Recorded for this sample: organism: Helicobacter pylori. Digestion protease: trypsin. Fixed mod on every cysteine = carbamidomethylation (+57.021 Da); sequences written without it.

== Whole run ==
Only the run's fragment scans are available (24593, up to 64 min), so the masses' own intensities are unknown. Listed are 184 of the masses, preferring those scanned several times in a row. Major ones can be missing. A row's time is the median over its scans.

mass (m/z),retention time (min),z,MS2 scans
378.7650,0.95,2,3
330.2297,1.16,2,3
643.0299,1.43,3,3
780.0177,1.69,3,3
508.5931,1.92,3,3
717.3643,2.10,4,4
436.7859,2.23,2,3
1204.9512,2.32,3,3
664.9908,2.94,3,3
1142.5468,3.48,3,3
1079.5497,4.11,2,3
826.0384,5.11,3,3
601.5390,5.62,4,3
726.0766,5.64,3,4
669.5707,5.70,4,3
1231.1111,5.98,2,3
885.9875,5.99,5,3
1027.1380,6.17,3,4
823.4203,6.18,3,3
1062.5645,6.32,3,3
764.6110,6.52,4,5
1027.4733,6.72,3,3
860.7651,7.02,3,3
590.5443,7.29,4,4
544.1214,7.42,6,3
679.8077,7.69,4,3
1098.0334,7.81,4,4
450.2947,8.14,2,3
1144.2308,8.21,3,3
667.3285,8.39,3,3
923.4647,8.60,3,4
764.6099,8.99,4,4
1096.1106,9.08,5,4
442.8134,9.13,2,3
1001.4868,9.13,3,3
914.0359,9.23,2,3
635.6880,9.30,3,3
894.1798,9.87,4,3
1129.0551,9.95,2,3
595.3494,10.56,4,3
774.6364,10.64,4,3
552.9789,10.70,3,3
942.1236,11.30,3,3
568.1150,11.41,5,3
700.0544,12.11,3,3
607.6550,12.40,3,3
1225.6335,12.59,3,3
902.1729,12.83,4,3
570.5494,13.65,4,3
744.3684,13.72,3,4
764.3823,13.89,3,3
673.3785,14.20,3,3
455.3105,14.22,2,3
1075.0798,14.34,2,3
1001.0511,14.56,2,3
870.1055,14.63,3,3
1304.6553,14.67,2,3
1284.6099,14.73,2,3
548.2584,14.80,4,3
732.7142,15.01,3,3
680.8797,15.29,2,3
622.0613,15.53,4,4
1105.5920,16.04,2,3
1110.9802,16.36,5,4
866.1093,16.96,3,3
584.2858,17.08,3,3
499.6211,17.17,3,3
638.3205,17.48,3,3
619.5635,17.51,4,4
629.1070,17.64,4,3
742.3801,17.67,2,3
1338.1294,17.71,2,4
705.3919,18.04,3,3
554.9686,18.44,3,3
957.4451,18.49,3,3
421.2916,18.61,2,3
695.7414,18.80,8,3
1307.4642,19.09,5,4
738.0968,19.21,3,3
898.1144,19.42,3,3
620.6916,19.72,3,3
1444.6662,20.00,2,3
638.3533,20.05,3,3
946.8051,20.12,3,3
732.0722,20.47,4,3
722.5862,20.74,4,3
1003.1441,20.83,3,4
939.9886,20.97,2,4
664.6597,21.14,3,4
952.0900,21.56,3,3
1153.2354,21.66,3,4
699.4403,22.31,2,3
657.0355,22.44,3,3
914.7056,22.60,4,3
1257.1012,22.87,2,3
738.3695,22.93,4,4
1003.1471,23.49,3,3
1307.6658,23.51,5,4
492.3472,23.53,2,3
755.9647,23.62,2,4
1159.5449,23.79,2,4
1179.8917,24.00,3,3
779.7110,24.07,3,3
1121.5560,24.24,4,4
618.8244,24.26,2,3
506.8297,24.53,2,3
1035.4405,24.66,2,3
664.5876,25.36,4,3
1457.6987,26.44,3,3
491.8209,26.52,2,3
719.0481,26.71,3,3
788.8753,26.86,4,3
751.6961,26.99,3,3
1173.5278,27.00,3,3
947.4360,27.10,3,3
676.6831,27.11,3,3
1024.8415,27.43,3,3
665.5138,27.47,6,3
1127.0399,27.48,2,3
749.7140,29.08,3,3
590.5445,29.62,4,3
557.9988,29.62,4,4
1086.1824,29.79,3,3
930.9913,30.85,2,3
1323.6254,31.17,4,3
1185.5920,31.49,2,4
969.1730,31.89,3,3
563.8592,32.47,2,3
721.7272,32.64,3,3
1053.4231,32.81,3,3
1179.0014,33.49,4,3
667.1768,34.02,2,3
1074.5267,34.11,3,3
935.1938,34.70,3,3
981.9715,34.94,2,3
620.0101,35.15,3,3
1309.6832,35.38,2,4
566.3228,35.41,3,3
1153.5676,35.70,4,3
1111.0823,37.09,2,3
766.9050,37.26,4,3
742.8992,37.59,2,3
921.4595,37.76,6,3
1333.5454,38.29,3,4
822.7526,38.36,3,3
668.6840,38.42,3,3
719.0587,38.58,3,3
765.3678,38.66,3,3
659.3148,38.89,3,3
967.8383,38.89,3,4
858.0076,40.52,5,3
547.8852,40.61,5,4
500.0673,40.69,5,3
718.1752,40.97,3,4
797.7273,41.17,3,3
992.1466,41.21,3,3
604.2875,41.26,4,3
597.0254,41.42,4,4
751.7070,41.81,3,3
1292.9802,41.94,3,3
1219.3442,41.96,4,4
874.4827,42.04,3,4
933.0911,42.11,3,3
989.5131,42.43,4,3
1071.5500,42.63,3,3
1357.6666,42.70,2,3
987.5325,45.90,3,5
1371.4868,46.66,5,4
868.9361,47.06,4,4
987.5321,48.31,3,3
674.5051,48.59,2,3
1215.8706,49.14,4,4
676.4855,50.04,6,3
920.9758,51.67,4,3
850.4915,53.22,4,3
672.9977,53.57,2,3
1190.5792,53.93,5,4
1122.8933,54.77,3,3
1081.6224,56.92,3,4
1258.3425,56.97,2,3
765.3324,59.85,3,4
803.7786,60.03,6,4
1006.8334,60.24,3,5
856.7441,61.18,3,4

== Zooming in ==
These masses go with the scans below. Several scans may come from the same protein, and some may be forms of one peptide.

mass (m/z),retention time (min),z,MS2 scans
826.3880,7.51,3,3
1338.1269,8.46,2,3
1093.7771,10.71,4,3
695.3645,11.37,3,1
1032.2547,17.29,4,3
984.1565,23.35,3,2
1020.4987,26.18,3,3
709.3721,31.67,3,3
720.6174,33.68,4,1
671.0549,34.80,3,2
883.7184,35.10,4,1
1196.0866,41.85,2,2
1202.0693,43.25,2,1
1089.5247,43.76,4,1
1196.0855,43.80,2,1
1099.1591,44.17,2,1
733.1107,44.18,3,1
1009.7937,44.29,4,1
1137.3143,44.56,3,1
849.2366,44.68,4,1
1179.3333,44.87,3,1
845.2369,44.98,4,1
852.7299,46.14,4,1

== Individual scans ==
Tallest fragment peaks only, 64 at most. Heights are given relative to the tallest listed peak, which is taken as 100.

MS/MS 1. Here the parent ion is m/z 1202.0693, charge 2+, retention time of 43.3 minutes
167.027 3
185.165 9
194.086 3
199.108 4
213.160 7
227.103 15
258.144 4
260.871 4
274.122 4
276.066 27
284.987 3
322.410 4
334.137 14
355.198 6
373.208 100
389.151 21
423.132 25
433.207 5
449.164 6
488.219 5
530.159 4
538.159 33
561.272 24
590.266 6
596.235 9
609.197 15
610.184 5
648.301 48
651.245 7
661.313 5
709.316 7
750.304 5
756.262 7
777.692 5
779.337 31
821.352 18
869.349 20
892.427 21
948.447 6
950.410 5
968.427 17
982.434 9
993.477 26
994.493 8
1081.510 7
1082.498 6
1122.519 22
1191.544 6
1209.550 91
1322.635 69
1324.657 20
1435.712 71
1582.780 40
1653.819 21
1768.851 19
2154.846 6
Candidate: VLCDFDAFLLSETLMSGMPEK (75%)
Peak annotations:
185.17,a2
199.11,internal PE-28
213.16,b2
227.10,internal PE
258.14,y2-18
274.12,internal LC
276.07,internal CD
355.20,y3-18
373.21,y3
389.15,internal LCD
423.13,internal CDF
449.16,internal DFDA
488.22,b4
538.16,internal CDFD
561.27,y5
648.30,y6
750.30,b6
779.34,y7
821.35,b7
892.43,y8
950.41,b8-18
968.43,b8
993.48,y9
1081.51,b9
1122.52,y10
1191.54,y11-18
1209.55,y11
1322.64,y12
1435.71,y13
1582.78,y14
1653.82,y15
1768.85,y16

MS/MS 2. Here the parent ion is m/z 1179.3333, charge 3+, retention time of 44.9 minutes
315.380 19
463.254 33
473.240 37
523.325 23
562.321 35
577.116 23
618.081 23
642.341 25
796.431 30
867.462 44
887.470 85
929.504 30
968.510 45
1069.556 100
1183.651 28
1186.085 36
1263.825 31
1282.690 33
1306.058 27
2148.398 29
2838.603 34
Candidate: KVESMNVVPFIDIMLVLLVIVLTTASFVQTSK with an M+1 precursor (60%)
Protein: Biopolymer transporter ExbD (HGK51_06990, A0ABD7CDU2), if the peptide is right
Peak annotations:
463.25,y4
473.24,internal PFID
562.32,y5
796.43,y7
867.46,y8
887.47,b8
968.51,y9
1069.56,y10

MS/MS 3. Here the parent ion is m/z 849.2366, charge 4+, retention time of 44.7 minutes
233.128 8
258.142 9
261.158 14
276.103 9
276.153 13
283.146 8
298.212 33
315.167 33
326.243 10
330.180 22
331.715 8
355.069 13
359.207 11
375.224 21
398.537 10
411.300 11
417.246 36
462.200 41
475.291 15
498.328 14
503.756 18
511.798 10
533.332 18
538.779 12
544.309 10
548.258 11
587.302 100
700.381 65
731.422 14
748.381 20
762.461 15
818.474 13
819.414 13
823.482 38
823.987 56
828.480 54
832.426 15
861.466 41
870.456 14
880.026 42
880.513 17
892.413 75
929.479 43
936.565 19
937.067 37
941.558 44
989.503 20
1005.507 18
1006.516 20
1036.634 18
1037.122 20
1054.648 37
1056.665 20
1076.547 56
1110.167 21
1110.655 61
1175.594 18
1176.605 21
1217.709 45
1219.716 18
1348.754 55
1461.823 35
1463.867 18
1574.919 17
Candidate: SVQM[Oxidation]PYLGLAVFSLLLALIMYLLKLPDVEK (50%); SVQM[Oxidation]PYLGLAVFSLILALIMYLLKLPDVEK (50%)
Protein: Putative glucose/galactose transporter (gluP, O25788)
Peak annotations (top candidate):
258.14,y2-18
276.15,y2
298.21,internal LLA
315.17,b3
375.22,y3
462.20,b4
544.31,internal PYLGL
587.30,y5
700.38,y6
731.42,y12^2
823.48,y14^2
823.99,y14^2+i
828.48,y7
880.03,y15^2
892.41,b8
936.57,y16^2
937.07,y16^2+i
941.56,y8
1005.51,b9
1006.52,b9+i
1036.63,y18^2
1054.65,y9
1076.55,b10
1110.17,y19^2
1175.59,b11
1176.61,b11+i
1217.71,y10
1348.75,y11
1461.82,y12
1574.92,y13

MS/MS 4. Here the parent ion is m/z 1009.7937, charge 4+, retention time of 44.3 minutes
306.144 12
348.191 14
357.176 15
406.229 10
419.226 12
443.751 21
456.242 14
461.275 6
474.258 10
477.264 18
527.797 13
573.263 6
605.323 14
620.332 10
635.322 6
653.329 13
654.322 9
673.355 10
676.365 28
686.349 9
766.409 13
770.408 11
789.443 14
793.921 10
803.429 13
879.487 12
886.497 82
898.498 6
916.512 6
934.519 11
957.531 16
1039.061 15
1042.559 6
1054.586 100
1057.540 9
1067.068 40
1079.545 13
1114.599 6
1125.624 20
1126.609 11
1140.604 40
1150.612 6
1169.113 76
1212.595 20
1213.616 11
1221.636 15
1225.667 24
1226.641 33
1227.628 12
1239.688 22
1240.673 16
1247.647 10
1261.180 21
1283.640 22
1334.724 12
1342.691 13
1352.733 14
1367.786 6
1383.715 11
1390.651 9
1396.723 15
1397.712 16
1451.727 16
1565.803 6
Candidate: VSTSVSFLISFALYAIGFGYFLLREEAPAPLAQAGTTK (99%)
Protein: Energy transducer TonB (HGK51_06410, A0ABD7CEI9)
Peak annotations:
306.14,internal SFA
348.19,internal SFL
357.18,b4-18
406.23,y4
419.23,internal ISFA
443.75,y9^2
456.24,b5-18
461.28,internal SFLI
474.26,b5
477.26,y5
527.80,y11^2
605.32,y6
676.37,y7
770.41,y15^2
789.44,y8
803.43,b8-18
886.50,y9
916.51,b9-18
934.52,b9
957.53,y10
1054.59,y11
1067.07,y20^2
1125.62,y12
1140.60,y21^2
1150.61,b11-18
1169.11,y22^2
1221.64,b12-18
1225.67,y23^2
1261.18,y24^2
1334.72,b13-18
1342.69,y25^2
1352.73,b13
1383.72,y14

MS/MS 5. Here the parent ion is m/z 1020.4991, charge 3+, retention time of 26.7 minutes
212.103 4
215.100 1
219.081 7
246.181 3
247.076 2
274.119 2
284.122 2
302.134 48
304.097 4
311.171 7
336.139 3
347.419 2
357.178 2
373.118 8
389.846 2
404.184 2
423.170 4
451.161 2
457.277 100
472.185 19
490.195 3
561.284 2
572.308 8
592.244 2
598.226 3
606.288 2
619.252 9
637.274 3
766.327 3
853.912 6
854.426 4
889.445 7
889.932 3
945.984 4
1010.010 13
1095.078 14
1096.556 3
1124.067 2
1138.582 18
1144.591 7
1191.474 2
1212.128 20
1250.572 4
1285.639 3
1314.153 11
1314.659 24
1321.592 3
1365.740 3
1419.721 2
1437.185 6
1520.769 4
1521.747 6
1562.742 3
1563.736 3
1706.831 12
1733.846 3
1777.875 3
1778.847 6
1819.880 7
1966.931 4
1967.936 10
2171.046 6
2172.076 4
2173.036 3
Candidate: SVDMGFFSGIQLAGETFQSTLRDDPNVK (99%)
Protein: Adhesin (alpA, A0PAR8)
Peak annotations:
212.10,internal PN
215.10,internal VD
219.08,internal DM-28
246.18,y2
247.08,internal DM
284.12,b3-18
302.13,b3
304.10,internal DMG
311.17,internal PNV
336.14,internal MGF
451.16,internal DMGF
457.28,y4
472.19,b5-18
490.20,b5
572.31,y5
619.25,b6-18
637.27,b6
766.33,b7-18
853.91,y15^2
889.45,y16^2
945.98,y17^2
1010.01,y18^2
1095.08,y20^2
1138.58,y21^2
1144.59,y10
1212.13,y22^2
1285.64,y23^2
1314.15,y24^2
1314.66,y24^2+i
1419.72,y12
1437.19,y26^2
1520.77,y13
1706.83,y15
1777.88,y16
2172.08,y20-17

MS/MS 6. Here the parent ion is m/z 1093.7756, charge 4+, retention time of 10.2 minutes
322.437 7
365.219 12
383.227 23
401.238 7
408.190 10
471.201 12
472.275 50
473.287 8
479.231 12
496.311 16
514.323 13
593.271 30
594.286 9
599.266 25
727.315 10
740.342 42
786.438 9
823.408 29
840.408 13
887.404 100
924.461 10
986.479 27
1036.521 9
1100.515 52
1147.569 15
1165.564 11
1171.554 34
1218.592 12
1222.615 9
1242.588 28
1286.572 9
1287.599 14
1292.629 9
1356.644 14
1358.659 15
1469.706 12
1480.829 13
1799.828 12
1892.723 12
Candidate: VLSTIGSQTN[Deamidated]YGTNTNFPNMQQQLTYLNAANVFFNAM[Oxidation]NK (25%); VLSTIGSQTNYGTNTNFPN[Deamidated]MQQQLTYLNAANVFFNAM[Oxidation]NK (20%); VLSTIGSQTNYGTNTNFPNMQQQLTYLNAANVFFNAM[Oxidation]NK with an M+1 precursor (10%); VLSTIGSQTNYGTN[Deamidated]TNFPNMQQQLTYLNAANVFFNAM[Oxidation]NK (5%)
Protein: Adhesin (alpA, A0PAR8), if the peptide is right
Peak annotations (top candidate):
383.23,b4-18
401.24,b4
408.19,y3
471.20,internal PNMQ
479.23,y4
496.31,b5-18
514.32,b5
593.27,y5
727.32,internal PNMQQQ
740.34,y6
786.44,b8
823.41,y7-64
887.40,y7
986.48,y8
1036.52,y9-64
1100.52,y9
1147.57,b11-18
1165.56,b11
1171.55,y10
1222.62,b12
1242.59,y11
1292.63,y12-64
1356.64,y12
1469.71,y13
1799.83,b17

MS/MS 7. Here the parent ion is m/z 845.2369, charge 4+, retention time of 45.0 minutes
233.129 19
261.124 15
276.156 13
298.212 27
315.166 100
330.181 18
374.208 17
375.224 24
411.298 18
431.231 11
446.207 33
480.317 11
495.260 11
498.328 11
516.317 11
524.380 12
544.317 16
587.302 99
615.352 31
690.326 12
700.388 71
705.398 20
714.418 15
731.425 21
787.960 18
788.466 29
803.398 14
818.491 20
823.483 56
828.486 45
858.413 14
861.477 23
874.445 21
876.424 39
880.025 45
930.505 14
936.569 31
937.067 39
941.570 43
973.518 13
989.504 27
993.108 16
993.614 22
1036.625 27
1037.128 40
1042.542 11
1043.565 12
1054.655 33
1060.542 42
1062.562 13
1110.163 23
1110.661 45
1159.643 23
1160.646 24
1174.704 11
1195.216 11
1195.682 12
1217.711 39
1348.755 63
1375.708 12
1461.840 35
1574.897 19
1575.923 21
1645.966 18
Candidate: SVQMPYLGLAVFSLLLALIMYLLKLPDVEK (50%); SVQMPYLGLAVFSLILALIMYLLKLPDVEK (50%)
Protein: Putative glucose/galactose transporter (gluP, O25788)
Peak annotations (top candidate):
233.13,internal PY-28
261.12,internal PY
276.16,y2
298.21,internal LLA
315.17,b3
374.21,internal PYL
375.22,y3
411.30,internal LLLA
431.23,internal PYLG
446.21,b4
544.32,internal PYLGL
587.30,y5
615.35,internal PYLGLA
700.39,y6
731.43,y12^2
787.96,y13^2
788.47,y13^2+i
823.48,y14^2
828.49,y7
858.41,b8-18
876.42,b8
880.03,y15^2
936.57,y16^2
937.07,y16^2+i
941.57,y8
989.50,b9
993.11,y17^2
993.61,y17^2+i
1036.63,y18^2
1037.13,y18^2+i
1042.54,b10-18
1054.66,y9
1060.54,b10
1110.16,y19^2
1110.66,y19^2+i
1195.22,y21^2
1217.71,y10
1348.76,y11
1375.71,b13-18
1461.84,y12
1645.97,y14

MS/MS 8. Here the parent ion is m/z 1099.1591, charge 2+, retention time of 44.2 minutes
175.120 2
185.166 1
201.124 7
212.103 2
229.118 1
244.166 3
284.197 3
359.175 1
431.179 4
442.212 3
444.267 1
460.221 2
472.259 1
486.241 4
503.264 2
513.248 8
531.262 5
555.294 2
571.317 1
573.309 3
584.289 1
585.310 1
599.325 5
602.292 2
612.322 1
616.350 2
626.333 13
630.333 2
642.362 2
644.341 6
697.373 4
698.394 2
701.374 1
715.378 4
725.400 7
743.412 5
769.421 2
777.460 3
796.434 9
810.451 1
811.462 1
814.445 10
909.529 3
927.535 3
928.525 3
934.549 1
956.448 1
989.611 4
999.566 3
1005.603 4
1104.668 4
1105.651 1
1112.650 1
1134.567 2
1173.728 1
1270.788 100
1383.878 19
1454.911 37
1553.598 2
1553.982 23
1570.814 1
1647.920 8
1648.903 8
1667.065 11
Candidate: ATGMGLLVAIPAIVIYNLLVR (90%)
Protein: Putative biopolymer transport protein ExbB-like 2 (HP_1445, O25986) (or a close relative)
Peak annotations:
175.12,y1
212.10,b3-18
284.20,internal GLL
359.18,internal GMGL
503.26,a6
513.25,b6-18
531.26,b6
616.35,a7
626.33,b7-18
644.34,b7
725.40,b8-18
743.41,b8
777.46,y6
796.43,b9-18
814.45,b9
909.53,b10-18
927.54,b10
989.61,y8
1173.73,y10
1270.79,y11
1383.88,y12
1454.91,y13
1553.98,y14
1667.07,y15

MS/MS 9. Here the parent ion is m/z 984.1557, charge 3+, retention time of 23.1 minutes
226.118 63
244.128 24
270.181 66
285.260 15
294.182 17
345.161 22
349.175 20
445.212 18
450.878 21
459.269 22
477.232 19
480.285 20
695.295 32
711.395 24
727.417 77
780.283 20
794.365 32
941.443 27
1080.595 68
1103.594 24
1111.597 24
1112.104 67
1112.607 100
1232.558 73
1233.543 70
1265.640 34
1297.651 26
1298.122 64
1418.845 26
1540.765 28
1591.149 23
Candidate: IDKPAAEPDRVVDEVFDLFVAM[Oxidation]GASDK (60%)
Protein: Large ribosomal subunit assembly factor BipA (bipA, O25225), if the peptide is right
Peak annotations:
244.13,y2-18
349.18,y3
477.23,y5
695.30,y7
794.37,y8
941.44,y9
1265.64,y24-64^2
1297.65,y24^2

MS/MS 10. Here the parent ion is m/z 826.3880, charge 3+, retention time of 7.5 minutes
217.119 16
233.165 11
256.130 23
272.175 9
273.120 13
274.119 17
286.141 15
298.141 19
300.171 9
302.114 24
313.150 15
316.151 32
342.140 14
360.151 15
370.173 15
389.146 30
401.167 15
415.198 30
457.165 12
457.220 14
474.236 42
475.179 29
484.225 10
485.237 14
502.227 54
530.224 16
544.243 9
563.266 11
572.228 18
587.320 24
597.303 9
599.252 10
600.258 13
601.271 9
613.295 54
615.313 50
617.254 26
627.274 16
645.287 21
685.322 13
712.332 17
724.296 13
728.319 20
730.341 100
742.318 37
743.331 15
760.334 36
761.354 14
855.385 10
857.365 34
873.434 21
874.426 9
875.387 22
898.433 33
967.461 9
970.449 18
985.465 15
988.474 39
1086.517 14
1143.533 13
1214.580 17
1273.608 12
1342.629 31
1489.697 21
Candidate: unidentified

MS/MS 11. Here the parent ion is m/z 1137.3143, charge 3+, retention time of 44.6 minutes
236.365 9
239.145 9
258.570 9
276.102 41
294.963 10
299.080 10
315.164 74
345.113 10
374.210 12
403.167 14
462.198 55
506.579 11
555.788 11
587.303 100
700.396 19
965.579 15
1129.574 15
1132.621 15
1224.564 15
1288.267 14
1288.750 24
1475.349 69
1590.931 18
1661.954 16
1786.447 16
Candidate: SVQM[Oxidation]PYLGLAVFSLLLALIM[Oxidation]YLLKLPDVEK (30%); SVQM[Oxidation]PYLGLAVFSLILALIM[Oxidation]YLLKLPDVEK (30%)
Protein: Putative glucose/galactose transporter (gluP, O25788), if the peptide is right
Peak annotations (top candidate):
276.10,internal QM[Oxidation]
315.16,b3
374.21,internal PYL
462.20,b4
587.30,y5
700.40,y6
1288.27,y23^2
1590.93,y13
1661.95,y14

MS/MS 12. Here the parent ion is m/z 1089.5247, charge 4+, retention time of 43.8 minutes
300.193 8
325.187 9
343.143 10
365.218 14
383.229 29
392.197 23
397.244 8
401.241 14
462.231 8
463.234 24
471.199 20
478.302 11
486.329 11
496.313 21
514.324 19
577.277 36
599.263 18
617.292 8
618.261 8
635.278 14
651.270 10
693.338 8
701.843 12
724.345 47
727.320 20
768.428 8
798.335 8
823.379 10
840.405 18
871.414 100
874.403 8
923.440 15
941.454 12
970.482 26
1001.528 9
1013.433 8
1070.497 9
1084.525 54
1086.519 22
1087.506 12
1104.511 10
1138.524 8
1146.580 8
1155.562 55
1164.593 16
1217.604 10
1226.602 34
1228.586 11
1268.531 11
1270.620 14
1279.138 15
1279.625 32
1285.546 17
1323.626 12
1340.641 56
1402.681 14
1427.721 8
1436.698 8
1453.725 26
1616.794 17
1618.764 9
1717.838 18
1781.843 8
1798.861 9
Candidate: VLSTIGSQTNYGTNTNFPNMQQQLTYLNAANVFFNAMNK (99%)
Protein: Adhesin (alpA, A0PAR8)
Peak annotations:
300.19,b3
343.14,internal PNM
383.23,b4-18
392.20,y3
401.24,b4
463.23,y4
471.20,internal PNMQ
486.33,a5
496.31,b5-18
514.32,b5
577.28,y5
599.26,internal PNMQQ
724.35,y6
727.32,internal PNMQQQ
768.43,b8-18
871.41,y7
970.48,y8
1001.53,b10
1084.53,y9
1146.58,b11-18
1155.56,y10
1164.59,b11
1226.60,y11
1323.63,y12-17
1340.64,y12
1436.70,b14
1453.73,y13
1616.79,y14
1717.84,y15
1781.84,b17-17
1798.86,b17

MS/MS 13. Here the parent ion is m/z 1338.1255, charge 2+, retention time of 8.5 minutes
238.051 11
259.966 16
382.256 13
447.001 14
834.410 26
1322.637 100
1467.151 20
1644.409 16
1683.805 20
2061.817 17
Candidate: ITNEMFIQM[Oxidation]TQPIYDSLMNVDR (35%); ITNEM[Oxidation]FIQMTQPIYDSLMNVDR (25%)
Protein: Tumor necrosis factor alpha-inducing protein (BIZ48_02855, A0A024C515), if the peptide is right
Peak annotations (top candidate):
834.41,y7
1322.64,y11

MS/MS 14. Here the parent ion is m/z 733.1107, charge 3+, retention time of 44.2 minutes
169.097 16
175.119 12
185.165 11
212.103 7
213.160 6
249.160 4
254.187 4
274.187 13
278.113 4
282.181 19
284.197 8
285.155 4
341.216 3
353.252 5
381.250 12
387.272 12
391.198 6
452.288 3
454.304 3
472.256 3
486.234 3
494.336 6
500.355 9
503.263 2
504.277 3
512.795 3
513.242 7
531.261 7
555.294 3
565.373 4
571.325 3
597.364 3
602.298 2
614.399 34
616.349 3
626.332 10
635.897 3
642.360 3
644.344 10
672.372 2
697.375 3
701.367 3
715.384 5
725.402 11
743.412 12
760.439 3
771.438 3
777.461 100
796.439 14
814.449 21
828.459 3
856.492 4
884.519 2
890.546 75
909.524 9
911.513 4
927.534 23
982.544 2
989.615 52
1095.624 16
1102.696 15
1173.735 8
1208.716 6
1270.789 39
Same neutral mass as scan 8, at another charge and at about the same time. Shared peaks include scan 8's b8, b9, b10, y1, y6, y8, y10 and y11.
Candidate: ATGMGLLVAIPAIVIYNLLVR (99%)
Protein: Putative biopolymer transport protein ExbB-like 2 (HP_1445, O25986) (or a close relative)
Peak annotations:
169.10,internal PA
175.12,y1
185.17,internal LV-28
212.10,b3-18
213.16,internal LV
274.19,y2
278.11,internal YN
282.18,internal AIP
284.20,internal GLL
341.22,internal NLL
381.25,internal VAIP
387.27,y3
391.20,internal IYN
494.34,internal PAIVI
500.36,y4
503.26,a6
531.26,b6
614.40,y5
616.35,a7
626.33,b7-18
635.90,y11^2
644.34,b7
725.40,b8-18
743.41,b8
760.44,y6-17
777.46,y6
796.44,b9-18
814.45,b9
890.55,y7
909.52,b10-18
927.53,b10
989.62,y8
1095.62,b12
1102.70,y9
1173.74,y10
1208.72,b13
1270.79,y11

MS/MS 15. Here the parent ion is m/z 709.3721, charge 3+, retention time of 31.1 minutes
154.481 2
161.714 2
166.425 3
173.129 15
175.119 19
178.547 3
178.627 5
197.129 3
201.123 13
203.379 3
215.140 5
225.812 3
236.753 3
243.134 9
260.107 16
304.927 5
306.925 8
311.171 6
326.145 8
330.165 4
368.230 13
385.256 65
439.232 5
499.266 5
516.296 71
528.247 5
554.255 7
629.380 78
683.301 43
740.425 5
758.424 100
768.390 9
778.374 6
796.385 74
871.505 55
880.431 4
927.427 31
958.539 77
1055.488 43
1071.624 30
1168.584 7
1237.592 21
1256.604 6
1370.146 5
Candidate: unknown

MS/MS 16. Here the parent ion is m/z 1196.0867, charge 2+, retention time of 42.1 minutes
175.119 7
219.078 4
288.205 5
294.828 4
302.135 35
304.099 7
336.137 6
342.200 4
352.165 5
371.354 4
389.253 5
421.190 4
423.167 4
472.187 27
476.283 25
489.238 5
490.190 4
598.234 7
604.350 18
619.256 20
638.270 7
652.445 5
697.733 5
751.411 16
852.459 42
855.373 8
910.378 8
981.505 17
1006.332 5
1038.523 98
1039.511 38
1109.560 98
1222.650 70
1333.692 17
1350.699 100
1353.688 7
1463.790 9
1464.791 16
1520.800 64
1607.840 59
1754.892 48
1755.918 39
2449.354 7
Compared with scan 5, the neutral mass is about 668.32 Da lighter. Recurring here: scan 5's b3 and b5. Moved by the same mass: scan 5's y10 to 476.28 (y4 here), y12 to 751.41 (y6 here), y13 to 852.46 (y7 here), y15 to 1038.52 (y9 here), y16 to 1109.56 (y10 here).
Candidate: SVDMGFFSGIQLAGETFQSTLR (99%)
Protein: Adhesin (alpA, A0PAR8)
Peak annotations:
175.12,y1
288.21,y2
302.14,b3
304.10,internal DMG
336.14,internal MGF
352.17,internal GFF
389.25,y3
472.19,b5-18
476.28,y4
490.19,b5
604.35,y5
619.26,b6-18
751.41,y6
852.46,y7
910.38,b9-18
981.51,y8
1038.52,y9
1109.56,y10
1222.65,y11
1333.69,y12-17
1350.70,y12
1463.79,y13
1464.79,y13+i
1520.80,y14
1607.84,y15
1754.89,y16

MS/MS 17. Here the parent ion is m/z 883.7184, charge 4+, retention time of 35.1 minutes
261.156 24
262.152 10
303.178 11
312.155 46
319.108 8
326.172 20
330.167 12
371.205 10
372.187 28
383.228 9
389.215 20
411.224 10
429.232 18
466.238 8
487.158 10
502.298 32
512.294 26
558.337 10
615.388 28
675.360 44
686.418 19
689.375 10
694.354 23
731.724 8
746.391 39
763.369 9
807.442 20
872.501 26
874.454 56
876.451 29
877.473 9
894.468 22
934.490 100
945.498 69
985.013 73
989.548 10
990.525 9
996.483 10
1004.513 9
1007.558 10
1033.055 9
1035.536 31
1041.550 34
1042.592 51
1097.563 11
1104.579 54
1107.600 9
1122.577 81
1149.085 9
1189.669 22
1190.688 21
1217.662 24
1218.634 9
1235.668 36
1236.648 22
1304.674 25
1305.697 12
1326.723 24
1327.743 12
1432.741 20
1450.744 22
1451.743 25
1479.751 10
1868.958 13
Candidate: ESLVSAGHLLDISQITPIDSEHFGLWALLQNK (99%)
Protein: 1-deoxy-D-xylulose 5-phosphate reductoisomerase (dxr, P56139)
Peak annotations:
261.16,y2
312.16,b3-18
326.17,internal PID
330.17,b3
371.21,y3-18
372.19,y3-17
389.22,y3
411.22,b4-18
429.23,b4
502.30,y4
615.39,y5
686.42,y6
763.37,b8-18
872.50,y7
876.45,b9-18
894.47,b9
934.49,y16^2
985.01,y17^2
989.55,b10-18
1007.56,b10
1033.06,y18-17^2
1041.55,y18^2
1042.59,y9
1104.58,b11-18
1122.58,b11
1149.09,y20^2
1189.67,y10
1217.66,b12-18
1235.67,b12
1236.65,b23-18^2
1304.67,b13-18
1326.72,y11
1432.74,b14-18
1450.74,b14
1451.74,b14+i

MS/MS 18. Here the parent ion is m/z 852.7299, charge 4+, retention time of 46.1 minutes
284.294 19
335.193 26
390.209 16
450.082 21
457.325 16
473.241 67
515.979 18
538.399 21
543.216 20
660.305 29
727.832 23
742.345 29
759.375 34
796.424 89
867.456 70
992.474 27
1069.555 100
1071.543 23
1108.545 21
Candidate: VESMNVVPFIDIMLVLLVIVLTTASFVQTSK with an M+1 precursor (60%)
Protein: Biopolymer transporter ExbD (HGK51_06990, A0ABD7CDU2), if the peptide is right
Peak annotations:
335.19,y3
473.24,internal PFID
660.31,b6
742.35,b7-17
759.38,b7
796.42,y7
867.46,y8
1069.56,y10

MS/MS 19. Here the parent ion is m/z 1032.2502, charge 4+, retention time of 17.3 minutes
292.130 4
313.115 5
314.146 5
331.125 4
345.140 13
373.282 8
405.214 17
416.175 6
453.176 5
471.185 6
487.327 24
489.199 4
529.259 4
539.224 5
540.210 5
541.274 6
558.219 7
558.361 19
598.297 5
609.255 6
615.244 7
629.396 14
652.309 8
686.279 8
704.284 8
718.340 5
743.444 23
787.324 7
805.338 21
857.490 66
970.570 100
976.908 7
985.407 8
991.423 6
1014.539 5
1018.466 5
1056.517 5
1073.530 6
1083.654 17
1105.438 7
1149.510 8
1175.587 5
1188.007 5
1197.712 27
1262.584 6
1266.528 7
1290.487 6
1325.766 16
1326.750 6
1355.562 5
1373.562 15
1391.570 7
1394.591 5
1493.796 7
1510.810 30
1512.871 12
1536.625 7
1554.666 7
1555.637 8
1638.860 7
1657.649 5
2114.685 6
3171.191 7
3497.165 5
Candidate: DGTSGASGATGSNGQTYSQNAIQYLQDQQNILNNAANLLK (90%)
Protein: a variant or close relative of Adhesin (alpA, A0PAR8)
Peak annotations:
292.13,internal QY
314.15,internal QNA
373.28,y3
405.21,internal IQY
471.19,b6-18
487.33,y4
489.20,b6
558.22,b7-18
558.36,y5
615.24,b8-18
629.40,y6
686.28,b9-18
704.28,b9
743.44,y7
787.32,b10-18
805.34,b10
857.49,y8
970.57,y9
1083.65,y10
1197.71,y11
1325.77,y12

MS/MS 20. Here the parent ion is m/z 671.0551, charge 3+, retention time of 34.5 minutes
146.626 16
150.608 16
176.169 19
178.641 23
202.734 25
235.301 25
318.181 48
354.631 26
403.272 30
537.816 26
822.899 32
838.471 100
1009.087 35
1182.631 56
Candidate: LGFILATLGSSIGLGHIWR (60%)
Protein: Sodium-dependent transporter (EGW01_00865, A0A3N5DC68), if the peptide is right
Peak annotations:
318.18,b3
838.47,y7
1182.63,y11

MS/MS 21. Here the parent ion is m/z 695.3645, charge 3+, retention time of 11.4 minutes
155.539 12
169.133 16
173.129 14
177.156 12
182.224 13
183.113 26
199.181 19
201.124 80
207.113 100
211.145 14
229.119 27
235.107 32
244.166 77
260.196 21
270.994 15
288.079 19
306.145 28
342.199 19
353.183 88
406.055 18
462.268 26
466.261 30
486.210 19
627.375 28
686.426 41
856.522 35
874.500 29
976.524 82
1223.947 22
Candidate: SFALGLMQIM[Oxidation]PFNVGPFAK (45%); SFALGLM[Oxidation]QIMPFNVGPFAK (45%)
Protein: Soluble lytic murein transglycosylase (Slt) (BCM300_00666, A0A238GUS7)
Peak annotations (top candidate):
183.11,y3^2
201.12,y2-17
207.11,a2
235.11,b2
306.15,b3
462.27,y4
976.52,y9

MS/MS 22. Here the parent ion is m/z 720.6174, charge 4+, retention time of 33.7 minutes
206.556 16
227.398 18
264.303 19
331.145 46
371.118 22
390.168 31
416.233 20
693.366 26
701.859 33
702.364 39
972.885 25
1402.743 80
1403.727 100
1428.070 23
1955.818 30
Candidate: unassigned

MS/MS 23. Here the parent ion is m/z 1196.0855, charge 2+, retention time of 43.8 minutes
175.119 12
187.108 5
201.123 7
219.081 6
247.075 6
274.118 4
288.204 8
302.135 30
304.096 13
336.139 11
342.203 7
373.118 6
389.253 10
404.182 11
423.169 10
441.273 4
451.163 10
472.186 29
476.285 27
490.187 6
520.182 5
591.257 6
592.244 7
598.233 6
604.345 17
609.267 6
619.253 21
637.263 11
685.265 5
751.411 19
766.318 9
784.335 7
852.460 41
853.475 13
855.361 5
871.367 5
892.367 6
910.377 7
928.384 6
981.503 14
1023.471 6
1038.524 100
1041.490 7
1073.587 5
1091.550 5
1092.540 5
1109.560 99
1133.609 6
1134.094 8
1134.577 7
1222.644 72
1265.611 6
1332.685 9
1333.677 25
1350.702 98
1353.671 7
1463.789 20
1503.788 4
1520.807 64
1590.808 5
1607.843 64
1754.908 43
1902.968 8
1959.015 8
Same precursor as scan 16, but 2 min later. The peaks in common include that scan's y9, y10, y11, y12, y13, y14, y15 and y16.
Candidate: SVDMGFFSGIQLAGETFQSTLR (99%)
Protein: Adhesin (alpA, A0PAR8)
Peak annotations:
175.12,y1
187.11,b2
219.08,internal DM-28
247.08,internal DM
288.20,y2
302.14,b3
304.10,internal DMG
336.14,internal MGF
389.25,y3
451.16,internal DMGF
472.19,b5-18
476.29,y4
604.35,y5
609.27,a6
619.25,b6-18
637.26,b6
751.41,y6
766.32,b7-18
784.34,b7
852.46,y7
871.37,b8
910.38,b9-18
928.38,b9
981.50,y8
1023.47,b10-18
1038.52,y9
1091.55,y10-18
1092.54,y10-17
1109.56,y10
1222.64,y11
1332.69,y12-18
1333.68,y12-17
1350.70,y12
1463.79,y13
1503.79,y14-17
1520.81,y14
1590.81,y15-17
1607.84,y15
1754.91,y16
1959.02,y18

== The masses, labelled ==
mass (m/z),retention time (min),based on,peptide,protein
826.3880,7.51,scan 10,unknown,-
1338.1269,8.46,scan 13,ITNEMFIQM[Oxidation]TQPIYDSLMNVDR (only a guess),"Tumor necrosis factor alpha-inducing protein (A0A024C515), if the peptide is right"
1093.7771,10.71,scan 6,VLSTIGSQTN[Deamidated]YGTNTNFPNMQQQLTYLNAANVFFNAM[Oxidation]NK (only a guess),"alpA, if the peptide is right"
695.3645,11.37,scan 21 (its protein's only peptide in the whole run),SFALGLMQIM[Oxidation]PFNVGPFAK (site uncertain),Soluble lytic murein transglycosylase (Slt) (A0A238GUS7) (rests on one peptide)
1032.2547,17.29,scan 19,DGTSGASGATGSNGQTYSQNAIQYLQDQQNILNNAANLLK,a variant or close relative of alpA
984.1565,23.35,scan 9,IDKPAAEPDRVVDEVFDLFVAM[Oxidation]GASDK (uncertain),"bipA, if the peptide is right"
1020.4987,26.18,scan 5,SVDMGFFSGIQLAGETFQSTLRDDPNVK,alpA
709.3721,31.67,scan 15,unknown,-
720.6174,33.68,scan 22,unknown,-
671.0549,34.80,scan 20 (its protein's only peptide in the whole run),LGFILATLGSSIGLGHIWR (uncertain),"Sodium-dependent transporter (A0A3N5DC68), if the peptide is right (rests on one peptide)"
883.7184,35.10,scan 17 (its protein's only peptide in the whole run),ESLVSAGHLLDISQITPIDSEHFGLWALLQNK,dxr (rests on one peptide)
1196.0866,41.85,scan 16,SVDMGFFSGIQLAGETFQSTLR,alpA
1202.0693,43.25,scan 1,VLCDFDAFLLSETLMSGMPEK (uncertain),-
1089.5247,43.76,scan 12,VLSTIGSQTNYGTNTNFPNMQQQLTYLNAANVFFNAMNK,alpA
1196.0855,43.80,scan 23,SVDMGFFSGIQLAGETFQSTLR,alpA
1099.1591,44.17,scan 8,ATGMGLLVAIPAIVIYNLLVR,HP_1445 (or a close relative)
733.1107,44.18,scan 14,ATGMGLLVAIPAIVIYNLLVR,HP_1445 (or a close relative)
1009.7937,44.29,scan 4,VSTSVSFLISFALYAIGFGYFLLREEAPAPLAQAGTTK,Energy transducer TonB (A0ABD7CEI9)
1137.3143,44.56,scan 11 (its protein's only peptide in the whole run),SVQM[Oxidation]PYLGLAVFSLLLALIM[Oxidation]YLLKLPDVEK (only a guess),"gluP, if the peptide is right (rests on one peptide)"
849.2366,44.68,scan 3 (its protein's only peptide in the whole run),SVQM[Oxidation]PYLGLAVFSLLLALIMYLLKLPDVEK (I or L uncertain),gluP (rests on one peptide)
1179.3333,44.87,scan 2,KVESMNVVPFIDIMLVLLVIVLTTASFVQTSK with an M+1 precursor (uncertain),"Biopolymer transporter ExbD (A0ABD7CDU2), if the peptide is right"
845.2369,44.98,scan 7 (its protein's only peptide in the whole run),SVQMPYLGLAVFSLLLALIMYLLKLPDVEK (I or L uncertain),gluP (rests on one peptide)
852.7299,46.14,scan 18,VESMNVVPFIDIMLVLLVIVLTTASFVQTSK with an M+1 precursor (uncertain),"Biopolymer transporter ExbD (A0ABD7CDU2), if the peptide is right"

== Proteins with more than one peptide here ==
- Scans 5, 12, 16, 19 and 23: 4 peptides of Adhesin (alpA, A0PAR8) or of its close relatives. Scan 6 may belong here too.